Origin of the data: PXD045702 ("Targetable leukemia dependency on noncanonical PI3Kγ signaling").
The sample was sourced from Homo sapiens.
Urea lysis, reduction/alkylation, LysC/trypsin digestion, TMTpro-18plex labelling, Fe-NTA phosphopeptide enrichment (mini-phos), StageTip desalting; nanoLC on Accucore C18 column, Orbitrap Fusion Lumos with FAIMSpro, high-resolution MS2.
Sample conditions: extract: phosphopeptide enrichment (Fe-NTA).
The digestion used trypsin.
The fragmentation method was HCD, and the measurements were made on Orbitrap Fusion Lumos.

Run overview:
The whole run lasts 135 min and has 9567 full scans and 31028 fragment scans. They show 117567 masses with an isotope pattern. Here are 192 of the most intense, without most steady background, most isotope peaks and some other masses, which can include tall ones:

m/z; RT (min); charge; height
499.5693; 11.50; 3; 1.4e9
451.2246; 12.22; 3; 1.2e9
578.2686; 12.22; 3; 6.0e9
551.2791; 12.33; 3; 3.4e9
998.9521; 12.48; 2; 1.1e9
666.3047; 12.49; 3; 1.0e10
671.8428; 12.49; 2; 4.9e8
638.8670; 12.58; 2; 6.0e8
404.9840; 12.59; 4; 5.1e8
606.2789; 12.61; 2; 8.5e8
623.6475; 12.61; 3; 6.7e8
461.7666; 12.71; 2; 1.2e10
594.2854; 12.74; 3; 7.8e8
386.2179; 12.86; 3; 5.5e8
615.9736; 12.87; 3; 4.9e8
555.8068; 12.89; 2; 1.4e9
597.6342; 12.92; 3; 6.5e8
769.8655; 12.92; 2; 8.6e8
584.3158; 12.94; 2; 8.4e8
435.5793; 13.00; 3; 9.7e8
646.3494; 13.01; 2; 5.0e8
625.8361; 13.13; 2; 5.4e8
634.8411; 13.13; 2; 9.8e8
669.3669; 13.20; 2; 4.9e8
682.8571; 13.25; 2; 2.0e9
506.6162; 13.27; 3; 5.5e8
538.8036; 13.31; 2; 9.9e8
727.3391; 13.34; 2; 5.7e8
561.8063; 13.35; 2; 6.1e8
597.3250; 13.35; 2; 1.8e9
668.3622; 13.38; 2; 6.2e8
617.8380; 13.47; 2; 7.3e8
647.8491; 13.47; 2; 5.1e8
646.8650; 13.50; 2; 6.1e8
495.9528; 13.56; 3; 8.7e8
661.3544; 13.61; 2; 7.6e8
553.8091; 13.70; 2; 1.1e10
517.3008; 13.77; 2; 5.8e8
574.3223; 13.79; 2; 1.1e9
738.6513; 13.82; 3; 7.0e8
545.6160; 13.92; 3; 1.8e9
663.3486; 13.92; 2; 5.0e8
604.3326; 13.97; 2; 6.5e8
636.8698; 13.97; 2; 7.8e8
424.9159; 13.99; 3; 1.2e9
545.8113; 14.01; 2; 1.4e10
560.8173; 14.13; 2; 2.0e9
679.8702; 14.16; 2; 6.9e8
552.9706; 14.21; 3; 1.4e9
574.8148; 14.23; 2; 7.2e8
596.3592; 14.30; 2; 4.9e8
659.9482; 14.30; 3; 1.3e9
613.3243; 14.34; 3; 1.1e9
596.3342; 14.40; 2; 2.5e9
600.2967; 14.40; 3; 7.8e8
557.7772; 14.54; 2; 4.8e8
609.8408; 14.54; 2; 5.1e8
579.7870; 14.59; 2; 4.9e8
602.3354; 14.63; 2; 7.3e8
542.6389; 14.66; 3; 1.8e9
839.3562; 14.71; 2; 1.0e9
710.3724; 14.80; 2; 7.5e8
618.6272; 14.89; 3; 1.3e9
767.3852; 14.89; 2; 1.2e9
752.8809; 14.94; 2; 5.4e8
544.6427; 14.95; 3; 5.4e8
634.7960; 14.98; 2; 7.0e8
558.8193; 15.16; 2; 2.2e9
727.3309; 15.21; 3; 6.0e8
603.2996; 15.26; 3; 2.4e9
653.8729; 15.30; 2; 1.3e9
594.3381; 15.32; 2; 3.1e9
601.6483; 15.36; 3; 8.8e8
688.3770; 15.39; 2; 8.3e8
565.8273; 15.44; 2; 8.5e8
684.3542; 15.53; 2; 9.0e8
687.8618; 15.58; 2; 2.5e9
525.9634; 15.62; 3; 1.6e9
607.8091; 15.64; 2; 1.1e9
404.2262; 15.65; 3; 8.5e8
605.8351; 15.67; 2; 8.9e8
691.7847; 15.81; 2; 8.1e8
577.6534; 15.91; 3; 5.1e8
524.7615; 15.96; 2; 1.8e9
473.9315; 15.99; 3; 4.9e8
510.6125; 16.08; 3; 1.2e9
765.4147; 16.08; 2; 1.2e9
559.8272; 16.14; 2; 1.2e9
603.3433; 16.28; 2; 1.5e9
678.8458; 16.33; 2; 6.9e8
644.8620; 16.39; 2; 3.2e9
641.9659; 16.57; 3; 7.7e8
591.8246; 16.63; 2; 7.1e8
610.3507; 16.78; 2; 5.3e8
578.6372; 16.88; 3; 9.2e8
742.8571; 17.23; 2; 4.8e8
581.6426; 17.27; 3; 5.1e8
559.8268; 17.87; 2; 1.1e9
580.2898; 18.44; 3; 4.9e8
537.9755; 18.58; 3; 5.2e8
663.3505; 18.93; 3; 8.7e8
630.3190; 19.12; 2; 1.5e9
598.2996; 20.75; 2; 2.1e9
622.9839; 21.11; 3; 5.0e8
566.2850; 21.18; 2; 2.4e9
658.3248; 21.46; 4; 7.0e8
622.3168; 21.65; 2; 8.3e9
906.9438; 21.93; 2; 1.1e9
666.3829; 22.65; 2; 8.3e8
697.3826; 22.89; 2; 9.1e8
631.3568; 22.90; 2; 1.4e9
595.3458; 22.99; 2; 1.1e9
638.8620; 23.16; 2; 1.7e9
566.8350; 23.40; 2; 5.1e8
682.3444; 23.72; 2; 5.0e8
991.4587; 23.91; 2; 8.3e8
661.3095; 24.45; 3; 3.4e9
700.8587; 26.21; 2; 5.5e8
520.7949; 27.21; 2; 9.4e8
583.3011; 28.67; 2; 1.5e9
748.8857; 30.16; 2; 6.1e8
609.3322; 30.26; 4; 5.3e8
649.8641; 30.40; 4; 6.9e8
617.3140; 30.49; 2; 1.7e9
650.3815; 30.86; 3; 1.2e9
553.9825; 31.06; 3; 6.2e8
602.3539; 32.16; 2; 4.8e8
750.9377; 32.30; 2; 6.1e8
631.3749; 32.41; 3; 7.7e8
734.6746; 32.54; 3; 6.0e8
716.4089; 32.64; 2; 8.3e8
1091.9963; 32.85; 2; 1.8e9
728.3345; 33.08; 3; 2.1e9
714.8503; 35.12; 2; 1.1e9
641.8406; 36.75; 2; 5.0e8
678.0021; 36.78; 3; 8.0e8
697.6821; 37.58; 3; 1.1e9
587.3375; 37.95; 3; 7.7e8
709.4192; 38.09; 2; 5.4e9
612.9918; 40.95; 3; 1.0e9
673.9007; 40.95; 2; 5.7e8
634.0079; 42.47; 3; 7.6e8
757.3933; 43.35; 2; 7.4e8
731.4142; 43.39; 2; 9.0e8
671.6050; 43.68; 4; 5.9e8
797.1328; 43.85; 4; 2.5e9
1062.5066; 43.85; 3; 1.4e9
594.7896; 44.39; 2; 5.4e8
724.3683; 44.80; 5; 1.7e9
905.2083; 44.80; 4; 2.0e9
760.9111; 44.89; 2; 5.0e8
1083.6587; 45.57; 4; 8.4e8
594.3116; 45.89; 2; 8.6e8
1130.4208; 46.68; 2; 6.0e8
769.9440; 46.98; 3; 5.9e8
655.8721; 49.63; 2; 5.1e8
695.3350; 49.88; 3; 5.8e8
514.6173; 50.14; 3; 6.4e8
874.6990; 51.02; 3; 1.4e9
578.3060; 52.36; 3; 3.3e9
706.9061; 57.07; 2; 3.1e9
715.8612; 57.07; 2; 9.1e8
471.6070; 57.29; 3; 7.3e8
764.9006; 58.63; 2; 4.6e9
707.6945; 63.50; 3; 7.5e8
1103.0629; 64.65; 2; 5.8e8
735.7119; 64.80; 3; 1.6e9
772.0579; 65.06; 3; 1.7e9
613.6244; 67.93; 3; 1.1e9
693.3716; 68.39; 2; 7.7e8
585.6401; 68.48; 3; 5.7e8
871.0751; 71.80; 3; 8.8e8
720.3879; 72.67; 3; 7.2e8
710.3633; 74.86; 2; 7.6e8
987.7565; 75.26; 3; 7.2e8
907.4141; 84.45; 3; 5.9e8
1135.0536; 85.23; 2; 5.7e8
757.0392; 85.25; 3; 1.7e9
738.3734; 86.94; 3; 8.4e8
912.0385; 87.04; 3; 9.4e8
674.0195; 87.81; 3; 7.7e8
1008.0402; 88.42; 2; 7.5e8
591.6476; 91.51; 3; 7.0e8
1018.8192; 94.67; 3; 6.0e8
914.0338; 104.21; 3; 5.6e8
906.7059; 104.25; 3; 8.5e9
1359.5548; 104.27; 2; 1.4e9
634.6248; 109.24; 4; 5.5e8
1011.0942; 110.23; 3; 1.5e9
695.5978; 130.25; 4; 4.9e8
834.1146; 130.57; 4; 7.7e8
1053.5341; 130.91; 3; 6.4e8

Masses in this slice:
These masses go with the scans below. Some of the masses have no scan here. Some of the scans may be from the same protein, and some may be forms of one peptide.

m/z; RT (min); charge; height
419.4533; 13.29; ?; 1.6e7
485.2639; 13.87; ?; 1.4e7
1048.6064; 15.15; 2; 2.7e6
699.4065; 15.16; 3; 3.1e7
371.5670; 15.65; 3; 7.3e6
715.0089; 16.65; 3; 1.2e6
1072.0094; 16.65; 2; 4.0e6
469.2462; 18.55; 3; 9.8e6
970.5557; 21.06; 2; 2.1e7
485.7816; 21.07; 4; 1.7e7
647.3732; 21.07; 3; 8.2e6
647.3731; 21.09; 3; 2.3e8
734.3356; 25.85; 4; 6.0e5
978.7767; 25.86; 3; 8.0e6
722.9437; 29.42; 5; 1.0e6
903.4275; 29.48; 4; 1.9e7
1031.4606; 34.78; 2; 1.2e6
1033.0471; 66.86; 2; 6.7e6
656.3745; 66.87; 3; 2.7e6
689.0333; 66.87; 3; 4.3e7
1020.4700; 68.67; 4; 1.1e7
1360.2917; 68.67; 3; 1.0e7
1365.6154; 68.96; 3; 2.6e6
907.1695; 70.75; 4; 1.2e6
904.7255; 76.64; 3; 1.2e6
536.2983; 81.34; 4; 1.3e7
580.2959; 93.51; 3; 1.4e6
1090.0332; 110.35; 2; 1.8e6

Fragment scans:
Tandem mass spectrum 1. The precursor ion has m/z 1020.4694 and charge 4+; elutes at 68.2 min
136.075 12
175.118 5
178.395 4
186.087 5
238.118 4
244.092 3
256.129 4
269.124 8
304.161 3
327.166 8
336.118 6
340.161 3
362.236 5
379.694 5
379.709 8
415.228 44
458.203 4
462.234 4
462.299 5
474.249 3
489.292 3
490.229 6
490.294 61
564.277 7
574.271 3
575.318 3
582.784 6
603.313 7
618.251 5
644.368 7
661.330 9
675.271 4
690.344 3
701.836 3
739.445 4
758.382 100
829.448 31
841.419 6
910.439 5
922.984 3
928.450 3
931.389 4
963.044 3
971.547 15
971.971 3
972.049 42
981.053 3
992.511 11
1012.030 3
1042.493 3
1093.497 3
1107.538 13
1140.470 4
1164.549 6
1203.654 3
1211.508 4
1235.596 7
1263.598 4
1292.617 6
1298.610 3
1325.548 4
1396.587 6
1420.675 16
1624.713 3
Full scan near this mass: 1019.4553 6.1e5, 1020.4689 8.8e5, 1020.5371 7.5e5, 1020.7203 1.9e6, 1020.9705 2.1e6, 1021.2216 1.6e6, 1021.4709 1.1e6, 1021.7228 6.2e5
What each peak is:
| m/z | ion |
|---|---|
| 136.075 | imm. Y |
| 175.118 | y1 |
| 186.087 | internal NA |
| 238.118 | internal PSA-H2O |
| 244.092 | internal DGA |
| 256.129 | internal PSA |
| 269.124 | internal PGN |
| 304.161 | y2 |
| 327.166 | internal PSAA |
| 336.118 | internal YDG |
| 340.161 | internal PGNA |
| 362.236 | b1 |
| 379.694 | y6 2+ |
| 462.299 | a2 |
| 490.229 | internal PSAAY |
| 490.294 | b2 |
| 564.277 | y4 |
| 603.313 | internal PSAAYL |
| 618.251 | internal PGNAYD |
| 644.368 | b4 |
| 661.330 | y5 |
| 758.382 | y6 |
| 829.448 | b6 |
| 841.419 | y7-H3PO4 |
| 928.450 | y8-H3PO4 |
| 992.511 | b7 |
| 1042.493 | y9-H3PO4 |
| 1107.538 | b8 |
| 1140.470 | y9 |
| 1164.549 | b9 |
| 1211.508 | y10 |
| 1235.596 | b10 |
| 1292.617 | b11 |
| 1298.610 | y12-H3PO4 |
| 1325.548 | y11 |
| 1396.587 | y12 |
| 1420.675 | b12 |
Suggested sequence: [TMTpro]-GQPGNAYDGAGQPSAAYLSMSQGAVANANST[Phospho]PPPYER
Probability correct: 90%
Alternative assignments: [TMTpro]-GQPGNAYDGAGQPSAAYLSMSQGAVANANS[Phospho]TPPPYER, probability 5%
The peaks do not settle the modification site.

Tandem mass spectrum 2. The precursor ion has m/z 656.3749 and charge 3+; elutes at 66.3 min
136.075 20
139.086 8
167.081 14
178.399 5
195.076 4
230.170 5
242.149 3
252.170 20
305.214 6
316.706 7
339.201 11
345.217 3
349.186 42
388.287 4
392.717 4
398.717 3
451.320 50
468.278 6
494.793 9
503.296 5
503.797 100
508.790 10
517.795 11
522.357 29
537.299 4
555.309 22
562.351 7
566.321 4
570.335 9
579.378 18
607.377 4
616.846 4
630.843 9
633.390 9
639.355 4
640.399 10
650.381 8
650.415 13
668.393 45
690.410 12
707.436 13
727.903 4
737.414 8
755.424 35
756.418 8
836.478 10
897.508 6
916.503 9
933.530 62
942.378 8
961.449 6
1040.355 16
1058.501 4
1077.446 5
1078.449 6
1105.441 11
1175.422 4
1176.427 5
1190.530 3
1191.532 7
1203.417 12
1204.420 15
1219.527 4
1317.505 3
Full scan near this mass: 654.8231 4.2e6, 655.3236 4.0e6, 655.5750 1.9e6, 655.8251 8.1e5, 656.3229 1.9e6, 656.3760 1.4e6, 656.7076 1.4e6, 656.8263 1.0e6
What each peak is:
| m/z | ion |
|---|---|
| 136.075 | imm. Y |
| 139.086 | internal S[Dehydrated]P-CO |
| 167.081 | internal S[Dehydrated]P |
| 305.214 | tag ion |
| 451.320 | y1 |
| 468.278 | b1 |
| 537.299 | b2-H2O |
| 555.309 | b2 |
| 562.351 | y2-NH3 |
| 579.378 | y2 |
| 640.399 | a3 |
| 668.393 | b3 |
| 690.410 | y3-NH3 |
| 707.436 | y3 |
| 737.414 | b4-H2O |
| 755.424 | b4 |
| 836.478 | y4 |
| 916.503 | y5-NH3 |
| 933.530 | y5 |
Suggested sequence: [TMTpro]-YSISLS[Dehydrated]PPEQQK[TMTpro]
Probability correct: 85%

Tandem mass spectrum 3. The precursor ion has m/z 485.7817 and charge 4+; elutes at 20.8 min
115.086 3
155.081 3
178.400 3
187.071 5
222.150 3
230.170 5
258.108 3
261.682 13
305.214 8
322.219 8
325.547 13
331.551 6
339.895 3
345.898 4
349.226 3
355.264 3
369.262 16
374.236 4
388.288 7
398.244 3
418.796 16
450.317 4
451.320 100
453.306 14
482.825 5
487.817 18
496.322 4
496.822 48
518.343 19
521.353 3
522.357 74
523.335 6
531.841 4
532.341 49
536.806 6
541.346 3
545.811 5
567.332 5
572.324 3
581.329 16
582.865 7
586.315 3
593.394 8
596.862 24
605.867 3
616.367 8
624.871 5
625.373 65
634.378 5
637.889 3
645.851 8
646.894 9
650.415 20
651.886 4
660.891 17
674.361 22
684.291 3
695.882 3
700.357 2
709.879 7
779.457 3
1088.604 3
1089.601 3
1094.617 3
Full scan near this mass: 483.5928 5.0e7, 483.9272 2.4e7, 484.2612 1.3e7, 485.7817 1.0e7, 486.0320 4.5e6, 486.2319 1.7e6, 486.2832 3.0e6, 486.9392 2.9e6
What each peak is:
| m/z | ion |
|---|---|
| 187.071 | internal EG |
| 258.108 | internal AEG |
| 261.682 | y2 2+ |
| 305.214 | tag ion |
| 369.262 | b1 2+ |
| 418.796 | b2 2+ |
| 451.320 | y1 |
| 453.306 | b3-H3PO4 2+ |
| 496.822 | b4-H3PO4 2+ |
| 522.357 | y2 |
| 532.341 | b5-H3PO4 2+ |
| 536.806 | b4-H2O 2+ |
| 545.811 | b4 2+ |
| 572.324 | b5-H2O 2+ |
| 581.329 | b5 2+ |
| 593.394 | y3 |
| 596.862 | b6-H3PO4 2+ |
| 625.373 | b7-H3PO4 2+ |
| 645.851 | b6 2+ |
| 650.415 | y4 |
| 660.891 | b8-H3PO4 2+ |
| 674.361 | b7 2+ |
| 709.879 | b8 2+ |
| 779.457 | y5 |
Suggested sequence: [TMTpro]-K[TMTpro]VS[Phospho]SAEGAAK[TMTpro]
Probability correct: 90%
Alternative assignments: [TMTpro]-K[TMTpro]VSS[Phospho]AEGAAK[TMTpro], probability 10%
The peaks do not settle the modification site.

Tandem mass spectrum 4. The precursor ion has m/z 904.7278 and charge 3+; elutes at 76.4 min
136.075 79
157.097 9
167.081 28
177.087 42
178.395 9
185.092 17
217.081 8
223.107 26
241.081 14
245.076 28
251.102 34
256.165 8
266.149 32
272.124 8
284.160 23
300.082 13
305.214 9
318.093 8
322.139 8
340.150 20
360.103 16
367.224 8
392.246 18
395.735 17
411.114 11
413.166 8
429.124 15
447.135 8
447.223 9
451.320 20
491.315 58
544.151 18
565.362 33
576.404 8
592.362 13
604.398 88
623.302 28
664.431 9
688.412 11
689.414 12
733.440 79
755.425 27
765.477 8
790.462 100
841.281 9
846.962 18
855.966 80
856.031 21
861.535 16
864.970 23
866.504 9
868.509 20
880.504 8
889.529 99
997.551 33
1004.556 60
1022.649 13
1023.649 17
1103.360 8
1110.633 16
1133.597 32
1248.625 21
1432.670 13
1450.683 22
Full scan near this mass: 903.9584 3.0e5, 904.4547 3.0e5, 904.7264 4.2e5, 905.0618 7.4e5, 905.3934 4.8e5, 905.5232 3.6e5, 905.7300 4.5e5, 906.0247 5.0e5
What each peak is:
| m/z | ion |
|---|---|
| 136.075 | imm. Y |
| 157.097 | internal GV |
| 167.081 | internal PS-H2O |
| 177.087 | y2 |
| 185.092 | internal PS |
| 217.081 | internal DE-CO |
| 223.107 | internal YS-CO |
| 245.076 | internal DE |
| 251.102 | internal YS |
| 266.149 | internal PSV-H2O |
| 272.124 | internal GVD |
| 284.160 | internal PSV |
| 300.082 | internal DSD-H2O |
| 305.214 | tag ion |
| 318.093 | internal DSD |
| 322.139 | y3-H2O |
| 340.150 | y3 |
| 360.103 | internal DED |
| 392.246 | b1 |
| 447.135 | internal DEDS |
| 447.223 | internal PSVY |
| 491.315 | b2 |
| 576.404 | a3 |
| 604.398 | b3 |
| 623.302 | y6 |
| 733.440 | b4 |
| 790.462 | b5 |
| 861.535 | a6 |
| 889.529 | b6 |
| 1004.556 | b7 |
| 1133.597 | b8 |
| 1248.625 | b9 |
| 1432.670 | b11-H2O |
| 1450.683 | b11 |
Suggested sequence: [TMTpro]-SVIEGVDEDSDIS[Phospho]DDEPSVYSA
Probability correct: 90%
Alternative assignments: [TMTpro]-SVIEGVDEDS[Phospho]DISDDEPSVYSA, probability 5%
The peaks do not settle the modification site.

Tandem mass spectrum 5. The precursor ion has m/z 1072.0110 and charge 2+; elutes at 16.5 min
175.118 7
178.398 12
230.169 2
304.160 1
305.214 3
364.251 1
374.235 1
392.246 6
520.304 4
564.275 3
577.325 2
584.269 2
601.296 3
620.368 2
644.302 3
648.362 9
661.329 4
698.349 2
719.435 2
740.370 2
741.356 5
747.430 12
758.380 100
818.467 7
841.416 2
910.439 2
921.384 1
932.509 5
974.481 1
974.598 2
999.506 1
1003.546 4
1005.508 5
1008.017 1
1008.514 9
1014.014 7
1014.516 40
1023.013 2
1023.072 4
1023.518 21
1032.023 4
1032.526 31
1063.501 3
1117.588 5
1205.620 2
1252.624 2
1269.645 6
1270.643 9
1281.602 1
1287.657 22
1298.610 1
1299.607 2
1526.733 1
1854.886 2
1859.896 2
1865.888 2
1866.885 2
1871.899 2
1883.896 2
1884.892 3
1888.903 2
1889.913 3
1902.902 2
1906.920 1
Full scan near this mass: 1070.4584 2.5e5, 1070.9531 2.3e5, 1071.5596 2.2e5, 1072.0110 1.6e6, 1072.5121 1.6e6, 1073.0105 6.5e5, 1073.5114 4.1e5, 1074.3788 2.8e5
Against scan 1, this peptide measures about 1935.84 Da lighter. Recurring here: that scan's y1, y2, y4, y5 and y6.
What each peak is:
| m/z | ion |
|---|---|
| 175.118 | y1 |
| 304.160 | y2 |
| 305.214 | tag ion |
| 364.251 | a1 |
| 392.246 | b1 |
| 520.304 | b2 |
| 564.275 | y4 |
| 577.325 | b3 |
| 584.269 | internal PPPYE |
| 620.368 | a4 |
| 644.302 | y5-NH3 |
| 648.362 | b4 |
| 661.329 | y5 |
| 719.435 | a5 |
| 740.370 | y6-H2O |
| 741.356 | y6-NH3 |
| 747.430 | b5 |
| 758.380 | y6 |
| 818.467 | b6 |
| 841.416 | y7-H3PO4 |
| 921.384 | y7-H2O |
| 932.509 | b7 |
| 1003.546 | b8 |
| 1023.013 | parent-H3PO4 2+ |
| 1063.501 | parent-NH3 2+ |
| 1117.588 | b9 |
| 1287.657 | b11-H3PO4 |
| 1298.610 | y12-H3PO4 |
| 1299.607 | y12-H3PO4 iso1 |
Suggested sequence: [TMTpro]-SQGAVANANST[Phospho]PPPYER
Probability correct: 95%

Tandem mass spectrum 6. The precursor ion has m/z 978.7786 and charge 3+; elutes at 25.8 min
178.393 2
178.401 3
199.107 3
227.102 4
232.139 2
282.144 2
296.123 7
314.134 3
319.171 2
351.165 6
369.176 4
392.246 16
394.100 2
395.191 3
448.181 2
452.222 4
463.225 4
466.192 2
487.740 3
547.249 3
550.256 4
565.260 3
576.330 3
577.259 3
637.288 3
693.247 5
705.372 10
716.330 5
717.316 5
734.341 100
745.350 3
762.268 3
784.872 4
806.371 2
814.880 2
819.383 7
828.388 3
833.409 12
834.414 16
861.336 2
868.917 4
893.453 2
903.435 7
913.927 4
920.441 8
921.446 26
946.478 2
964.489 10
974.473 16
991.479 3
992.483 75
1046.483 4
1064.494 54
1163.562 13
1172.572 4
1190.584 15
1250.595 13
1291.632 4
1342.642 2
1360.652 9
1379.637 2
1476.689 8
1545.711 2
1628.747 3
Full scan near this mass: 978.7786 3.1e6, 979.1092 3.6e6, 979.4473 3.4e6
What each peak is:
| m/z | ion |
|---|---|
| 199.107 | internal PT |
| 227.102 | internal PE |
| 232.139 | y2 |
| 296.123 | internal PSE-H2O |
| 314.134 | internal PSE |
| 319.171 | y3 |
| 392.246 | b1 |
| 394.100 | internal S[Phospho]PE |
| 463.225 | y5 |
| 550.256 | y6 |
| 576.330 | b3 |
| 637.288 | y7 |
| 693.247 | internal PTTS[Phospho]PE |
| 705.372 | b4 |
| 716.330 | y8-H2O |
| 717.316 | y8-NH3 |
| 734.341 | y8 |
| 833.409 | y9 |
| 834.414 | b5 |
| 893.453 | a6 |
| 903.435 | b6-H2O |
| 920.441 | y10 |
| 921.446 | b6 |
| 964.489 | a7 |
| 974.473 | b7-H2O |
| 992.483 | b7 |
| 1046.483 | y12-H2O |
| 1064.494 | y12 |
| 1163.562 | y13 |
| 1172.572 | b9-H2O |
| 1190.584 | b9 |
| 1250.595 | y14 |
| 1291.632 | b10 |
| 1360.652 | b11-H3PO4 |
| 1379.637 | y15 |
| 1476.689 | y16 |
| 1545.711 | y17-H3PO4 |
Suggested sequence: [TMTpro]-SPSEESAPTTS[Phospho]PESVSGSVPSSGSSGR
Probability correct: 99%

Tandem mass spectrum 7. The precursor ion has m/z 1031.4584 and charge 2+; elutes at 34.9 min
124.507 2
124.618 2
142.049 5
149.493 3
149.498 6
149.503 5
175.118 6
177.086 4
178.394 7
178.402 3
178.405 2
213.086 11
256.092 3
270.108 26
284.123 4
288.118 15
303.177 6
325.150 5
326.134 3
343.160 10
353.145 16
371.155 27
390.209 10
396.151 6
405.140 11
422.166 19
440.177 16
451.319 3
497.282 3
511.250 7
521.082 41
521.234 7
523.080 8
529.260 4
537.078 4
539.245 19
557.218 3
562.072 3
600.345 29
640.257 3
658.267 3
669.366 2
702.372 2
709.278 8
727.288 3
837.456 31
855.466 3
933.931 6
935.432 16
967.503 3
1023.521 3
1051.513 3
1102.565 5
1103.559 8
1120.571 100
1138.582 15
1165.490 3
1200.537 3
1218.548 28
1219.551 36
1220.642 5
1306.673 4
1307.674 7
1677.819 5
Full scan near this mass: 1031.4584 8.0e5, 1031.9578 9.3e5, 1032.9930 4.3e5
What each peak is: no ion series assigned
Suggested sequence: not identified

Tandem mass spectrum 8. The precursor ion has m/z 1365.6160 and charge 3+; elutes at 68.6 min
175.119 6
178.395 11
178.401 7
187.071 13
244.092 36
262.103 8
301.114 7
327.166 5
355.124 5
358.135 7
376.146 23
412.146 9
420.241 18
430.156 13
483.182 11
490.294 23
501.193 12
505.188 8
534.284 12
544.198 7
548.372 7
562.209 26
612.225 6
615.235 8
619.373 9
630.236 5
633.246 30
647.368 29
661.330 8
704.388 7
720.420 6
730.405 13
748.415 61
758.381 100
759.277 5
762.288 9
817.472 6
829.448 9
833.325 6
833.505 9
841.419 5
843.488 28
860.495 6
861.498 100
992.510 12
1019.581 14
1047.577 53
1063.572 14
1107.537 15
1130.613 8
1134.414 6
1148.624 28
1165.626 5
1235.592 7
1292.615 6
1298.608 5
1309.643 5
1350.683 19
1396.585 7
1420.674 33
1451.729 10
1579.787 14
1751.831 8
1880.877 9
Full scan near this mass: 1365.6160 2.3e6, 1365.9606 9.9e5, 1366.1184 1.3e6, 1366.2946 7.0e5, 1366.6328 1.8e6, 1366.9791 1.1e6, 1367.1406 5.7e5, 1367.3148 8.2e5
Against scan 1, the neutral mass is about 15.98 Da heavier. The peaks in common include that scan's b8, b10, b11, b12, y1, y5, y6 and y12.
What each peak is:
| m/z | ion |
|---|---|
| 175.119 | y1 |
| 244.092 | internal DGA |
| 301.114 | internal DGAG |
| 327.166 | internal PSAA |
| 490.294 | b2 |
| 661.330 | y5 |
| 758.381 | y6 |
| 829.448 | b6 |
| 841.419 | y7-H3PO4 |
| 992.510 | b7 |
| 1107.537 | b8 |
| 1235.592 | b10 |
| 1292.615 | b11 |
| 1298.608 | y12-H3PO4 |
| 1396.585 | y12 |
| 1420.674 | b12 |
Suggested sequence: [TMTpro]-GQPGNAYDGAGQPSAAYLSM[Oxidation]SQGAVANANST[Phospho]PPPYER
Probability correct: 80%
Alternative assignments: [TMTpro]-GQPGNAYDGAGQPSAAYLSM[Oxidation]SQGAVANANS[Phospho]TPPPYER, probability 5%
The peaks do not settle the modification site.

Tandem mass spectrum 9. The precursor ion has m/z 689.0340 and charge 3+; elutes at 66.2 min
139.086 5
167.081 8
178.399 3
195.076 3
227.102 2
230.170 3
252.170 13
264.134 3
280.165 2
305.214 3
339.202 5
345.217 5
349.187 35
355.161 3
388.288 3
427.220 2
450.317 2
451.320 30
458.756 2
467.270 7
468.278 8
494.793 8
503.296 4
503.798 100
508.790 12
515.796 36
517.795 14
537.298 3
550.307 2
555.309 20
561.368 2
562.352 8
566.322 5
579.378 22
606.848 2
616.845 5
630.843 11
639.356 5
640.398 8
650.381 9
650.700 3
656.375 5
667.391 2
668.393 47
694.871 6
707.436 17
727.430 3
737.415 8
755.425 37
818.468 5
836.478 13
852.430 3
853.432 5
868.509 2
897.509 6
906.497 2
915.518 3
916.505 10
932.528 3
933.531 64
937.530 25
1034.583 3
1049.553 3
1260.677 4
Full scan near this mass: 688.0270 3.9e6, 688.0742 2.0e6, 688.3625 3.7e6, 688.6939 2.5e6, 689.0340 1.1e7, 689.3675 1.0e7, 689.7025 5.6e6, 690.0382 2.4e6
Compared with scan 2, this peptide measures about 97.98 Da heavier. Shared peaks include scan 2's b2, b3, b4, y1, y2, y3, y4 and y5.
What each peak is:
| m/z | ion |
|---|---|
| 227.102 | internal PE |
| 305.214 | tag ion |
| 355.161 | internal PEQ |
| 451.320 | y1 |
| 458.756 | y5-NH3 2+ |
| 467.270 | y5 2+ |
| 468.278 | b1 |
| 515.796 | y6 2+ |
| 537.298 | b2-H2O |
| 550.307 | y7-H3PO4 2+ |
| 555.309 | b2 |
| 561.368 | y2-H2O |
| 562.352 | y2-NH3 |
| 579.378 | y2 |
| 606.848 | y8-H3PO4 2+ |
| 640.398 | a3 |
| 650.381 | b3-H2O |
| 656.375 | parent-H3PO4 3+ |
| 668.393 | b3 |
| 707.436 | y3 |
| 727.430 | a4 |
| 737.415 | b4-H2O |
| 755.425 | b4 |
| 818.468 | y4-H2O |
| 836.478 | y4 |
| 868.509 | b5 |
| 915.518 | y5-H2O |
| 916.505 | y5-NH3 |
| 933.531 | y5 |
| 937.530 | b6-H3PO4 |
| 1034.583 | b7-H3PO4 |
| 1260.677 | b9-H3PO4 |
Suggested sequence: [TMTpro]-YSISLS[Phospho]PPEQQK[TMTpro]
Probability correct: 99%

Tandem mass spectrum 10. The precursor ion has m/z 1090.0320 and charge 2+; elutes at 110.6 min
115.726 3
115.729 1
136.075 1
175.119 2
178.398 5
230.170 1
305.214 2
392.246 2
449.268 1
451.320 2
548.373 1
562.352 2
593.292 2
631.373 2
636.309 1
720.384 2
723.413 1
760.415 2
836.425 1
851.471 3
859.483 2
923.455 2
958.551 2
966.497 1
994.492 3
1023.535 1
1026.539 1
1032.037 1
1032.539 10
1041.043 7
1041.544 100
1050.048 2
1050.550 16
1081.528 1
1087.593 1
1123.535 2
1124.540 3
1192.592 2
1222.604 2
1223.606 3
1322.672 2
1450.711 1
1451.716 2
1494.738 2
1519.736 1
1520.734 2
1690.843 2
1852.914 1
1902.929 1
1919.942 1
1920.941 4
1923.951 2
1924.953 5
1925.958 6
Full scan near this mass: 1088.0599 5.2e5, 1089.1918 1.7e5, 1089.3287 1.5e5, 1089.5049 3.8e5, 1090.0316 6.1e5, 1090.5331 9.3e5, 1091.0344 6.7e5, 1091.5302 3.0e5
What each peak is:
| m/z | ion |
|---|---|
| 175.119 | y1 |
| 305.214 | tag ion |
| 392.246 | b1 |
| 449.268 | b2 |
| 562.352 | b3 |
| 631.373 | b4-H3PO4 |
| 636.309 | y5 |
| 760.415 | b5-H3PO4 |
| 836.425 | y7 |
| 859.483 | b6-H3PO4 |
| 923.455 | y8 |
| 958.551 | b7-H3PO4 |
| 994.492 | y9 |
| 1041.043 | parent-H3PO4 2+ |
| 1081.528 | parent-NH3 2+ |
| 1087.593 | b8-H3PO4 |
| 1123.535 | y10 |
| 1124.540 | y10 iso1 |
| 1222.604 | y11 |
| 1450.711 | y13 |
| 1519.736 | y14-H3PO4 |
Suggested sequence: [TMTpro]-SGLS[Phospho]EVVEASSLSWSTR
Probability correct: 99%

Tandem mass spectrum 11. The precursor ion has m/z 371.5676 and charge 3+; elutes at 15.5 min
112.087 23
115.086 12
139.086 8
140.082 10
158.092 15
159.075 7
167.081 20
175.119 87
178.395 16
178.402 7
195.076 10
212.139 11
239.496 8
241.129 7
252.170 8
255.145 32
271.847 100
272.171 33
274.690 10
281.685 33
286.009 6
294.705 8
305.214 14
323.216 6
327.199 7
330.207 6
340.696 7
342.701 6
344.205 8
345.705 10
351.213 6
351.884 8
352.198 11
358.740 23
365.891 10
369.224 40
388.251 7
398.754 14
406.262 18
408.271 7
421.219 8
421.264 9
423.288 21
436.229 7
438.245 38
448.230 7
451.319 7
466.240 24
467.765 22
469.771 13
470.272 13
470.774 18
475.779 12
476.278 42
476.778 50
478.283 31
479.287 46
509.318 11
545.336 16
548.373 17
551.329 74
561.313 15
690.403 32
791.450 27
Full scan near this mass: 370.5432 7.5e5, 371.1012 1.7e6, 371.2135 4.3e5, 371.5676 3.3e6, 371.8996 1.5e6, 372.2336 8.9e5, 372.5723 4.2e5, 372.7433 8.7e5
What each peak is:
| m/z | ion |
|---|---|
| 112.087 | imm. R-NH3 |
| 158.092 | y1-NH3 |
| 175.119 | y1 |
| 255.145 | y2-NH3 |
| 272.171 | y2 |
| 281.685 | b2 2+ |
| 305.214 | tag ion |
| 345.705 | y6-NH3 2+ |
| 351.213 | y3-H2O |
| 352.198 | y3-NH3 |
| 365.891 | parent-NH3 3+ |
| 369.224 | y3 |
| 406.262 | b1 |
| 421.219 | y4-NH3 |
| 421.264 | b5 2+ |
| 438.245 | y4 |
| 545.336 | b2-NH3 |
| 551.329 | y5 |
| 690.403 | y6-NH3 |
Suggested sequence: [TMTpro]-TRLS[Dehydrated]PPR
Probability correct: 90%

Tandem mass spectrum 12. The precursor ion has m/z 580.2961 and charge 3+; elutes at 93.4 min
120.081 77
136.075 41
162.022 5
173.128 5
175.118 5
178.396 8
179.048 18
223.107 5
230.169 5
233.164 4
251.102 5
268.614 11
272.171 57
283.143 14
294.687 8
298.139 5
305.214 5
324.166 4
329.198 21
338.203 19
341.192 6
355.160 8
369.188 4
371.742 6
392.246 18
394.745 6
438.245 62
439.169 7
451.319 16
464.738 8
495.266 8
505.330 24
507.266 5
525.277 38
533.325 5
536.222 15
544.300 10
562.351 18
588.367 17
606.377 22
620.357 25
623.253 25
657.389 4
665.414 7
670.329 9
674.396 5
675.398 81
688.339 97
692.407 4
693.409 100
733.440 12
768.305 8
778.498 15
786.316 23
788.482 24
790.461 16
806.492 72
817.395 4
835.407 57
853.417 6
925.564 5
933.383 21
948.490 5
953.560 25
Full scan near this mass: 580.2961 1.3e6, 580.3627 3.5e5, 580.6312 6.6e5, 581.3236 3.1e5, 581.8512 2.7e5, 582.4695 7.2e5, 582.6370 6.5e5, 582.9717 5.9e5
What each peak is:
| m/z | ion |
|---|---|
| 175.118 | y1 |
| 305.214 | tag ion |
| 392.246 | b1 |
| 588.367 | b3 |
| 657.389 | b4-H2O |
| 675.398 | b4 |
| 788.482 | b5 |
| 853.417 | y9-H3PO4 |
| 933.383 | y9-H2O |
Suggested sequence: [TMTpro]-SVPSIAAATGTHS[Phospho]R
Probability correct: 35%
Alternative assignments: [TMTpro]-SVPSIAAATGT[Phospho]HSR, probability 25%; [TMTpro]-SVPSIAAAT[Phospho]GTHSR, probability 25%
The peaks do not settle the modification site.

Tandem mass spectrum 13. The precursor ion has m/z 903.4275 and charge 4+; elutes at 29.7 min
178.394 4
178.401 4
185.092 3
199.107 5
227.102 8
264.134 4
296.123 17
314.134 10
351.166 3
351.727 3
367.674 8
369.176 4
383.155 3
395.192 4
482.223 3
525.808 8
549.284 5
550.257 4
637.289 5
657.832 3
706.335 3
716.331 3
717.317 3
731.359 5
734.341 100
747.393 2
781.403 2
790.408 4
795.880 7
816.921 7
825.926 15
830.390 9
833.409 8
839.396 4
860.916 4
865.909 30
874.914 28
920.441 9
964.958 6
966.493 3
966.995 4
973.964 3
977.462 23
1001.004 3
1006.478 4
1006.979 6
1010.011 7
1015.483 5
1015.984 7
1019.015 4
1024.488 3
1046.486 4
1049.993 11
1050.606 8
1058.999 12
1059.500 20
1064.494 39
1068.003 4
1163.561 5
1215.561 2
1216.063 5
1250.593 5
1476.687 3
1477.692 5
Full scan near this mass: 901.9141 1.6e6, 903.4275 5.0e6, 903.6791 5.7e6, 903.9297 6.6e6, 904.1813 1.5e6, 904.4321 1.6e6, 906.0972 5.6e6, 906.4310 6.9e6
Relative to scan 6, the neutral mass is about 676.37 Da heavier. Recurring here: that scan's y7, y8, y9, y10, y12, y13, y14 and y16.
What each peak is:
| m/z | ion |
|---|---|
| 185.092 | internal PS |
| 199.107 | internal PT |
| 227.102 | internal PE |
| 296.123 | internal PSE-H2O |
| 314.134 | internal PSE |
| 367.674 | y8 2+ |
| 525.808 | b4-H3PO4 2+ |
| 549.284 | b2 |
| 550.257 | y6 |
| 637.289 | y7 |
| 657.832 | b6-H2O 2+ |
| 716.331 | y8-H2O |
| 717.317 | y8-NH3 |
| 731.359 | b7 2+ |
| 734.341 | y8 |
| 790.408 | b9-H3PO4 2+ |
| 795.880 | b8 2+ |
| 825.926 | b10-H3PO4 2+ |
| 830.390 | b9-H2O 2+ |
| 833.409 | y9 |
| 839.396 | b9 2+ |
| 865.909 | b10-H2O 2+ |
| 874.914 | b10 2+ |
| 920.441 | y10 |
| 964.958 | b12-H2O 2+ |
| 973.964 | b12 2+ |
| 977.462 | y11 |
| 1015.483 | b13-H2O 2+ |
| 1015.984 | b13-NH3 2+ |
| 1019.015 | b14-H3PO4 2+ |
| 1024.488 | b13 2+ |
| 1046.486 | y12-H2O |
| 1050.606 | b4-H3PO4 |
| 1058.999 | b14-H2O 2+ |
| 1059.500 | b14-NH3 2+ |
| 1064.494 | y12 |
| 1068.003 | b14 2+ |
| 1163.561 | y13 |
| 1215.561 | b17-H2O 2+ |
| 1216.063 | b17-NH3 2+ |
| 1250.593 | y14 |
| 1476.687 | y16 |
| 1477.692 | y16 iso1 |
Suggested sequence: [TMTpro]-EDK[TMTpro]S[Phospho]PSEESAPTTSPESVSGSVPSSGSSGR
Probability correct: 98%

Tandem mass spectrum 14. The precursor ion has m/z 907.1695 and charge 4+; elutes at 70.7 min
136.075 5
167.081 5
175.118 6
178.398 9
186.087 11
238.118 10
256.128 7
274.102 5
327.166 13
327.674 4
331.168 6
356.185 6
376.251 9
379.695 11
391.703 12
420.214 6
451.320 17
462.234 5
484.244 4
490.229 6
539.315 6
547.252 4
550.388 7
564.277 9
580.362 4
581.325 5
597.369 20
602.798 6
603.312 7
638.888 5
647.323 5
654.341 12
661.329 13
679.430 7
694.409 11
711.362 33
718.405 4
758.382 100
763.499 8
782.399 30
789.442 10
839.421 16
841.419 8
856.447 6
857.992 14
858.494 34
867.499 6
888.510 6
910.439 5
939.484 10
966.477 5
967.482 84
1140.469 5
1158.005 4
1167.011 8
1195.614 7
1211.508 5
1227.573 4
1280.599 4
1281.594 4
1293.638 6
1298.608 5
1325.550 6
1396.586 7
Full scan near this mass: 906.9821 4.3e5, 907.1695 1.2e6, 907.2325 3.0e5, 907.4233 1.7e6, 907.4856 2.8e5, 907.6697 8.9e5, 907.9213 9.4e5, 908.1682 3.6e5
Against scan 1, the neutral mass is about 453.20 Da lighter. Shared peaks include scan 1's y4, y5, y6, y6 2+, y9, y10, y11 and y12. Moved by the same mass: scan 1's b6 to 376.251 (b1 here), b7 to 539.315 (b2 here), b8 to 654.341 (b3 here), b9 to 711.362 (b4 here), b10 to 782.399 (b5 here).
What each peak is:
| m/z | ion |
|---|---|
| 136.075 | imm. Y |
| 175.118 | y1 |
| 186.087 | internal GQ |
| 238.118 | internal PSA-H2O |
| 256.128 | internal PSA |
| 327.166 | internal PSAA |
| 331.168 | y5 2+ |
| 376.251 | b1 |
| 379.695 | y6 2+ |
| 490.229 | internal PSAAY |
| 539.315 | b2 |
| 547.252 | y4-NH3 |
| 564.277 | y4 |
| 603.312 | internal PSAAYL |
| 654.341 | b3 |
| 661.329 | y5 |
| 711.362 | b4 |
| 758.382 | y6 |
| 782.399 | b5 |
| 839.421 | b6 |
| 841.419 | y7-H3PO4 |
| 939.484 | a7 |
| 967.482 | b7 |
| 1140.469 | y9 |
| 1158.005 | y21-H2O 2+ |
| 1167.011 | y21 2+ |
| 1211.508 | y10 |
| 1227.573 | y11-H3PO4 |
| 1293.638 | b11 |
| 1298.608 | y12-H3PO4 |
| 1325.550 | y11 |
| 1396.586 | y12 |
Suggested sequence: [TMTpro]-AYDGAGQPSAAYLSMSQGAVANANST[Phospho]PPPYER
Probability correct: 90%
Alternative assignments: [TMTpro]-AYDGAGQPSAAYLSMSQGAVANANS[Phospho]TPPPYER, probability 5%
The peaks do not settle the modification site.

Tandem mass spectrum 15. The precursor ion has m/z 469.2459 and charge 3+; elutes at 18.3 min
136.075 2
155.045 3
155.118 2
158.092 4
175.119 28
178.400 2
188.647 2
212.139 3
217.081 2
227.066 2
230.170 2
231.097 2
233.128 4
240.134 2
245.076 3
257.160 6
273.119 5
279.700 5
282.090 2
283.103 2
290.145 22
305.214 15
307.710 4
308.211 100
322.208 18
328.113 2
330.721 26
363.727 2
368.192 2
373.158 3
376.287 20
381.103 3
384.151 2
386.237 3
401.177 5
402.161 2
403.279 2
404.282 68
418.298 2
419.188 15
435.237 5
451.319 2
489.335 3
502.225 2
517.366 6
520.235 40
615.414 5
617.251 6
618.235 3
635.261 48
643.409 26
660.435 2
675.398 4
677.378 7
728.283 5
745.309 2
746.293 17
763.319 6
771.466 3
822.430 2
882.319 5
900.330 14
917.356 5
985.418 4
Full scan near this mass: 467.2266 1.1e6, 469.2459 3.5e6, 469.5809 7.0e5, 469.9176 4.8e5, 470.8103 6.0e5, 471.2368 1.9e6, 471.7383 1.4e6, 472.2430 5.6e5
What each peak is:
| m/z | ion |
|---|---|
| 158.092 | y1-NH3 |
| 175.119 | y1 |
| 217.081 | internal DT |
| 227.066 | internal ED-H2O |
| 231.097 | internal TE |
| 240.134 | internal LS[Dehydrated]G |
| 245.076 | internal ED |
| 273.119 | y2-NH3 |
| 290.145 | y2 |
| 305.214 | tag ion |
| 368.192 | internal LS[Dehydrated]GQ |
| 373.158 | y6-H2O 2+ |
| 376.287 | a1 |
| 401.177 | y3-H2O |
| 402.161 | y3-NH3 |
| 404.282 | b1 |
| 419.188 | y3 |
| 502.225 | y4-H2O |
| 517.366 | b2 |
| 520.235 | y4 |
| 615.414 | a4 |
| 617.251 | y5-H2O |
| 618.235 | y5-NH3 |
| 635.261 | y5 |
| 643.409 | b4 |
| 745.309 | y6-H2O |
| 746.293 | y6-NH3 |
| 763.319 | y6 |
| 771.466 | b5 |
| 985.418 | y9-NH3 |
Suggested sequence: [TMTpro]-VLS[Dehydrated]GQDTEDR
Probability correct: 90%

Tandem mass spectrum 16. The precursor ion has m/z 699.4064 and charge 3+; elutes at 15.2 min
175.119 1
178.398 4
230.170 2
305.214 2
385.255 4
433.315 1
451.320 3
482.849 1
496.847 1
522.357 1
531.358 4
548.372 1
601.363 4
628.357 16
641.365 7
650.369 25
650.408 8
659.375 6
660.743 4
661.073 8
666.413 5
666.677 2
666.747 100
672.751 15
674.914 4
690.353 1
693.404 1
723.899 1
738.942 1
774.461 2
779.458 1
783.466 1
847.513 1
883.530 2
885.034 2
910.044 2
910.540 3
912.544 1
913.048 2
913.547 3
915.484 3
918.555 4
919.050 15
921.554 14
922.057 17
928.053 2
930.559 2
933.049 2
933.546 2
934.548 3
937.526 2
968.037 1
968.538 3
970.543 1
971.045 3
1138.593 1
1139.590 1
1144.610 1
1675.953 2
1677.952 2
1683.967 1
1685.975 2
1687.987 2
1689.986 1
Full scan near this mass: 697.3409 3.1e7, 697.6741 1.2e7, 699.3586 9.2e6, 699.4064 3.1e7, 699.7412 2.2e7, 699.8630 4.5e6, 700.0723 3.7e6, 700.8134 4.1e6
Relative to scan 3, the neutral mass is about 156.10 Da heavier. The peaks in common include that scan's y1, y2 and y5. Moved by the same mass, divided by the ion's charge: scan 3's b2 2+ to 496.847 (b3 2+ here), b5 2+ to 659.375 (b6 2+ here), b6 2+ to 723.899 (b7 2+ here).
What each peak is:
| m/z | ion |
|---|---|
| 305.214 | tag ion |
| 451.320 | y1 |
| 496.847 | b3 2+ |
| 522.357 | y2 |
| 531.358 | b4-H3PO4 2+ |
| 650.369 | b6-H2O 2+ |
| 659.375 | b6 2+ |
| 666.747 | parent-H3PO4 3+ |
| 674.914 | b7-H3PO4 2+ |
| 693.404 | parent-H2O 3+ |
| 723.899 | b7 2+ |
| 738.942 | b9-H3PO4 2+ |
| 774.461 | b10-H3PO4 2+ |
| 779.458 | y5 |
| 937.526 | y7 |
Suggested sequence: [TMTpro]-RK[TMTpro]VS[Phospho]SAEGAAK[TMTpro]
Probability correct: 98%

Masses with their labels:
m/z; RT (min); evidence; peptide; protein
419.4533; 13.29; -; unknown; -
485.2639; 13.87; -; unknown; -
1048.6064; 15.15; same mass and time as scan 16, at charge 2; [TMTpro]-RK[TMTpro]VS[Phospho]SAEGAAK[TMTpro]; HMGN1
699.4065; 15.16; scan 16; [TMTpro]-RK[TMTpro]VS[Phospho]SAEGAAK[TMTpro]; HMGN1
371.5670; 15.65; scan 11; [TMTpro]-TRLS[Dehydrated]PPR; RBM14
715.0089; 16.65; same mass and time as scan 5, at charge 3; [TMTpro]-SQGAVANANST[Phospho]PPPYER; RBM14
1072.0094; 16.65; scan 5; [TMTpro]-SQGAVANANST[Phospho]PPPYER; RBM14
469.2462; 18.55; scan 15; [TMTpro]-VLS[Dehydrated]GQDTEDR; SFT2D2
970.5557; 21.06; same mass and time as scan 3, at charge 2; [TMTpro]-K[TMTpro]VS[Phospho]SAEGAAK[TMTpro] (site uncertain); HMGN1
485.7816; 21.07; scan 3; [TMTpro]-K[TMTpro]VS[Phospho]SAEGAAK[TMTpro] (site uncertain); HMGN1
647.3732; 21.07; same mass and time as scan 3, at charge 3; [TMTpro]-K[TMTpro]VS[Phospho]SAEGAAK[TMTpro] (site uncertain); HMGN1
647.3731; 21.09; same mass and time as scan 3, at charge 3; [TMTpro]-K[TMTpro]VS[Phospho]SAEGAAK[TMTpro] (site uncertain); HMGN1
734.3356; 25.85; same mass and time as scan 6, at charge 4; [TMTpro]-SPSEESAPTTS[Phospho]PESVSGSVPSSGSSGR; RAD23A
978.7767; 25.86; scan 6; [TMTpro]-SPSEESAPTTS[Phospho]PESVSGSVPSSGSSGR; RAD23A
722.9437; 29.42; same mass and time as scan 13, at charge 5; [TMTpro]-EDK[TMTpro]S[Phospho]PSEESAPTTSPESVSGSVPSSGSSGR; RAD23A
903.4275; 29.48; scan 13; [TMTpro]-EDK[TMTpro]S[Phospho]PSEESAPTTSPESVSGSVPSSGSSGR; RAD23A
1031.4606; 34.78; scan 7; unknown; -
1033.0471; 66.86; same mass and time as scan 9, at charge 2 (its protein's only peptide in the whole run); [TMTpro]-YSISLS[Phospho]PPEQQK[TMTpro]; ACAP2 (rests on one peptide)
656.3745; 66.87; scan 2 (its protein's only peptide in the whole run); [TMTpro]-YSISLS[Dehydrated]PPEQQK[TMTpro]; ACAP2 (rests on one peptide)
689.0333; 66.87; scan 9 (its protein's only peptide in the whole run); [TMTpro]-YSISLS[Phospho]PPEQQK[TMTpro]; ACAP2 (rests on one peptide)
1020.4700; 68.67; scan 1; [TMTpro]-GQPGNAYDGAGQPSAAYLSMSQGAVANANST[Phospho]PPPYER (site uncertain); RBM14
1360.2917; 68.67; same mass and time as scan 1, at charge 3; [TMTpro]-GQPGNAYDGAGQPSAAYLSMSQGAVANANST[Phospho]PPPYER (site uncertain); RBM14
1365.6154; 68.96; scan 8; [TMTpro]-GQPGNAYDGAGQPSAAYLSM[Oxidation]SQGAVANANST[Phospho]PPPYER (site uncertain); RBM14
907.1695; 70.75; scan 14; [TMTpro]-AYDGAGQPSAAYLSMSQGAVANANST[Phospho]PPPYER (site uncertain); RBM14
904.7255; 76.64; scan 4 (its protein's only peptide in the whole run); [TMTpro]-SVIEGVDEDSDIS[Phospho]DDEPSVYSA (site uncertain); LMBRD1 (rests on one peptide)
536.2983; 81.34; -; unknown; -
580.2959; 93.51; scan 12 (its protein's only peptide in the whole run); [TMTpro]-SVPSIAAATGTHS[Phospho]R (site uncertain); AMOTL1 (rests on one peptide)
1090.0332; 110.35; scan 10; [TMTpro]-SGLS[Phospho]EVVEASSLSWSTR; SFT2D2

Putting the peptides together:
- Scans 1, 5, 8, 11 and 14: 4 peptides of RNA-binding protein 14 (RBM14, Q96PK6). These scans cover residues 542-585 of its 669 residues.
- Scans 3 and 16: 2 peptides of Non-histone chromosomal protein HMG-14 (HMGN1, P05114). These scans cover residues 4-14 of its 100 residues.
- Scans 6 and 13: 2 peptides of UV excision repair protein RAD23 homolog A (RAD23A, P54725). These scans cover residues 120-149 of its 363 residues.
- Scans 10 and 15: 2 peptides of Vesicle transport protein SFT2B (SFT2D2, O95562). These scans cover residues 7-33 of its 160 residues.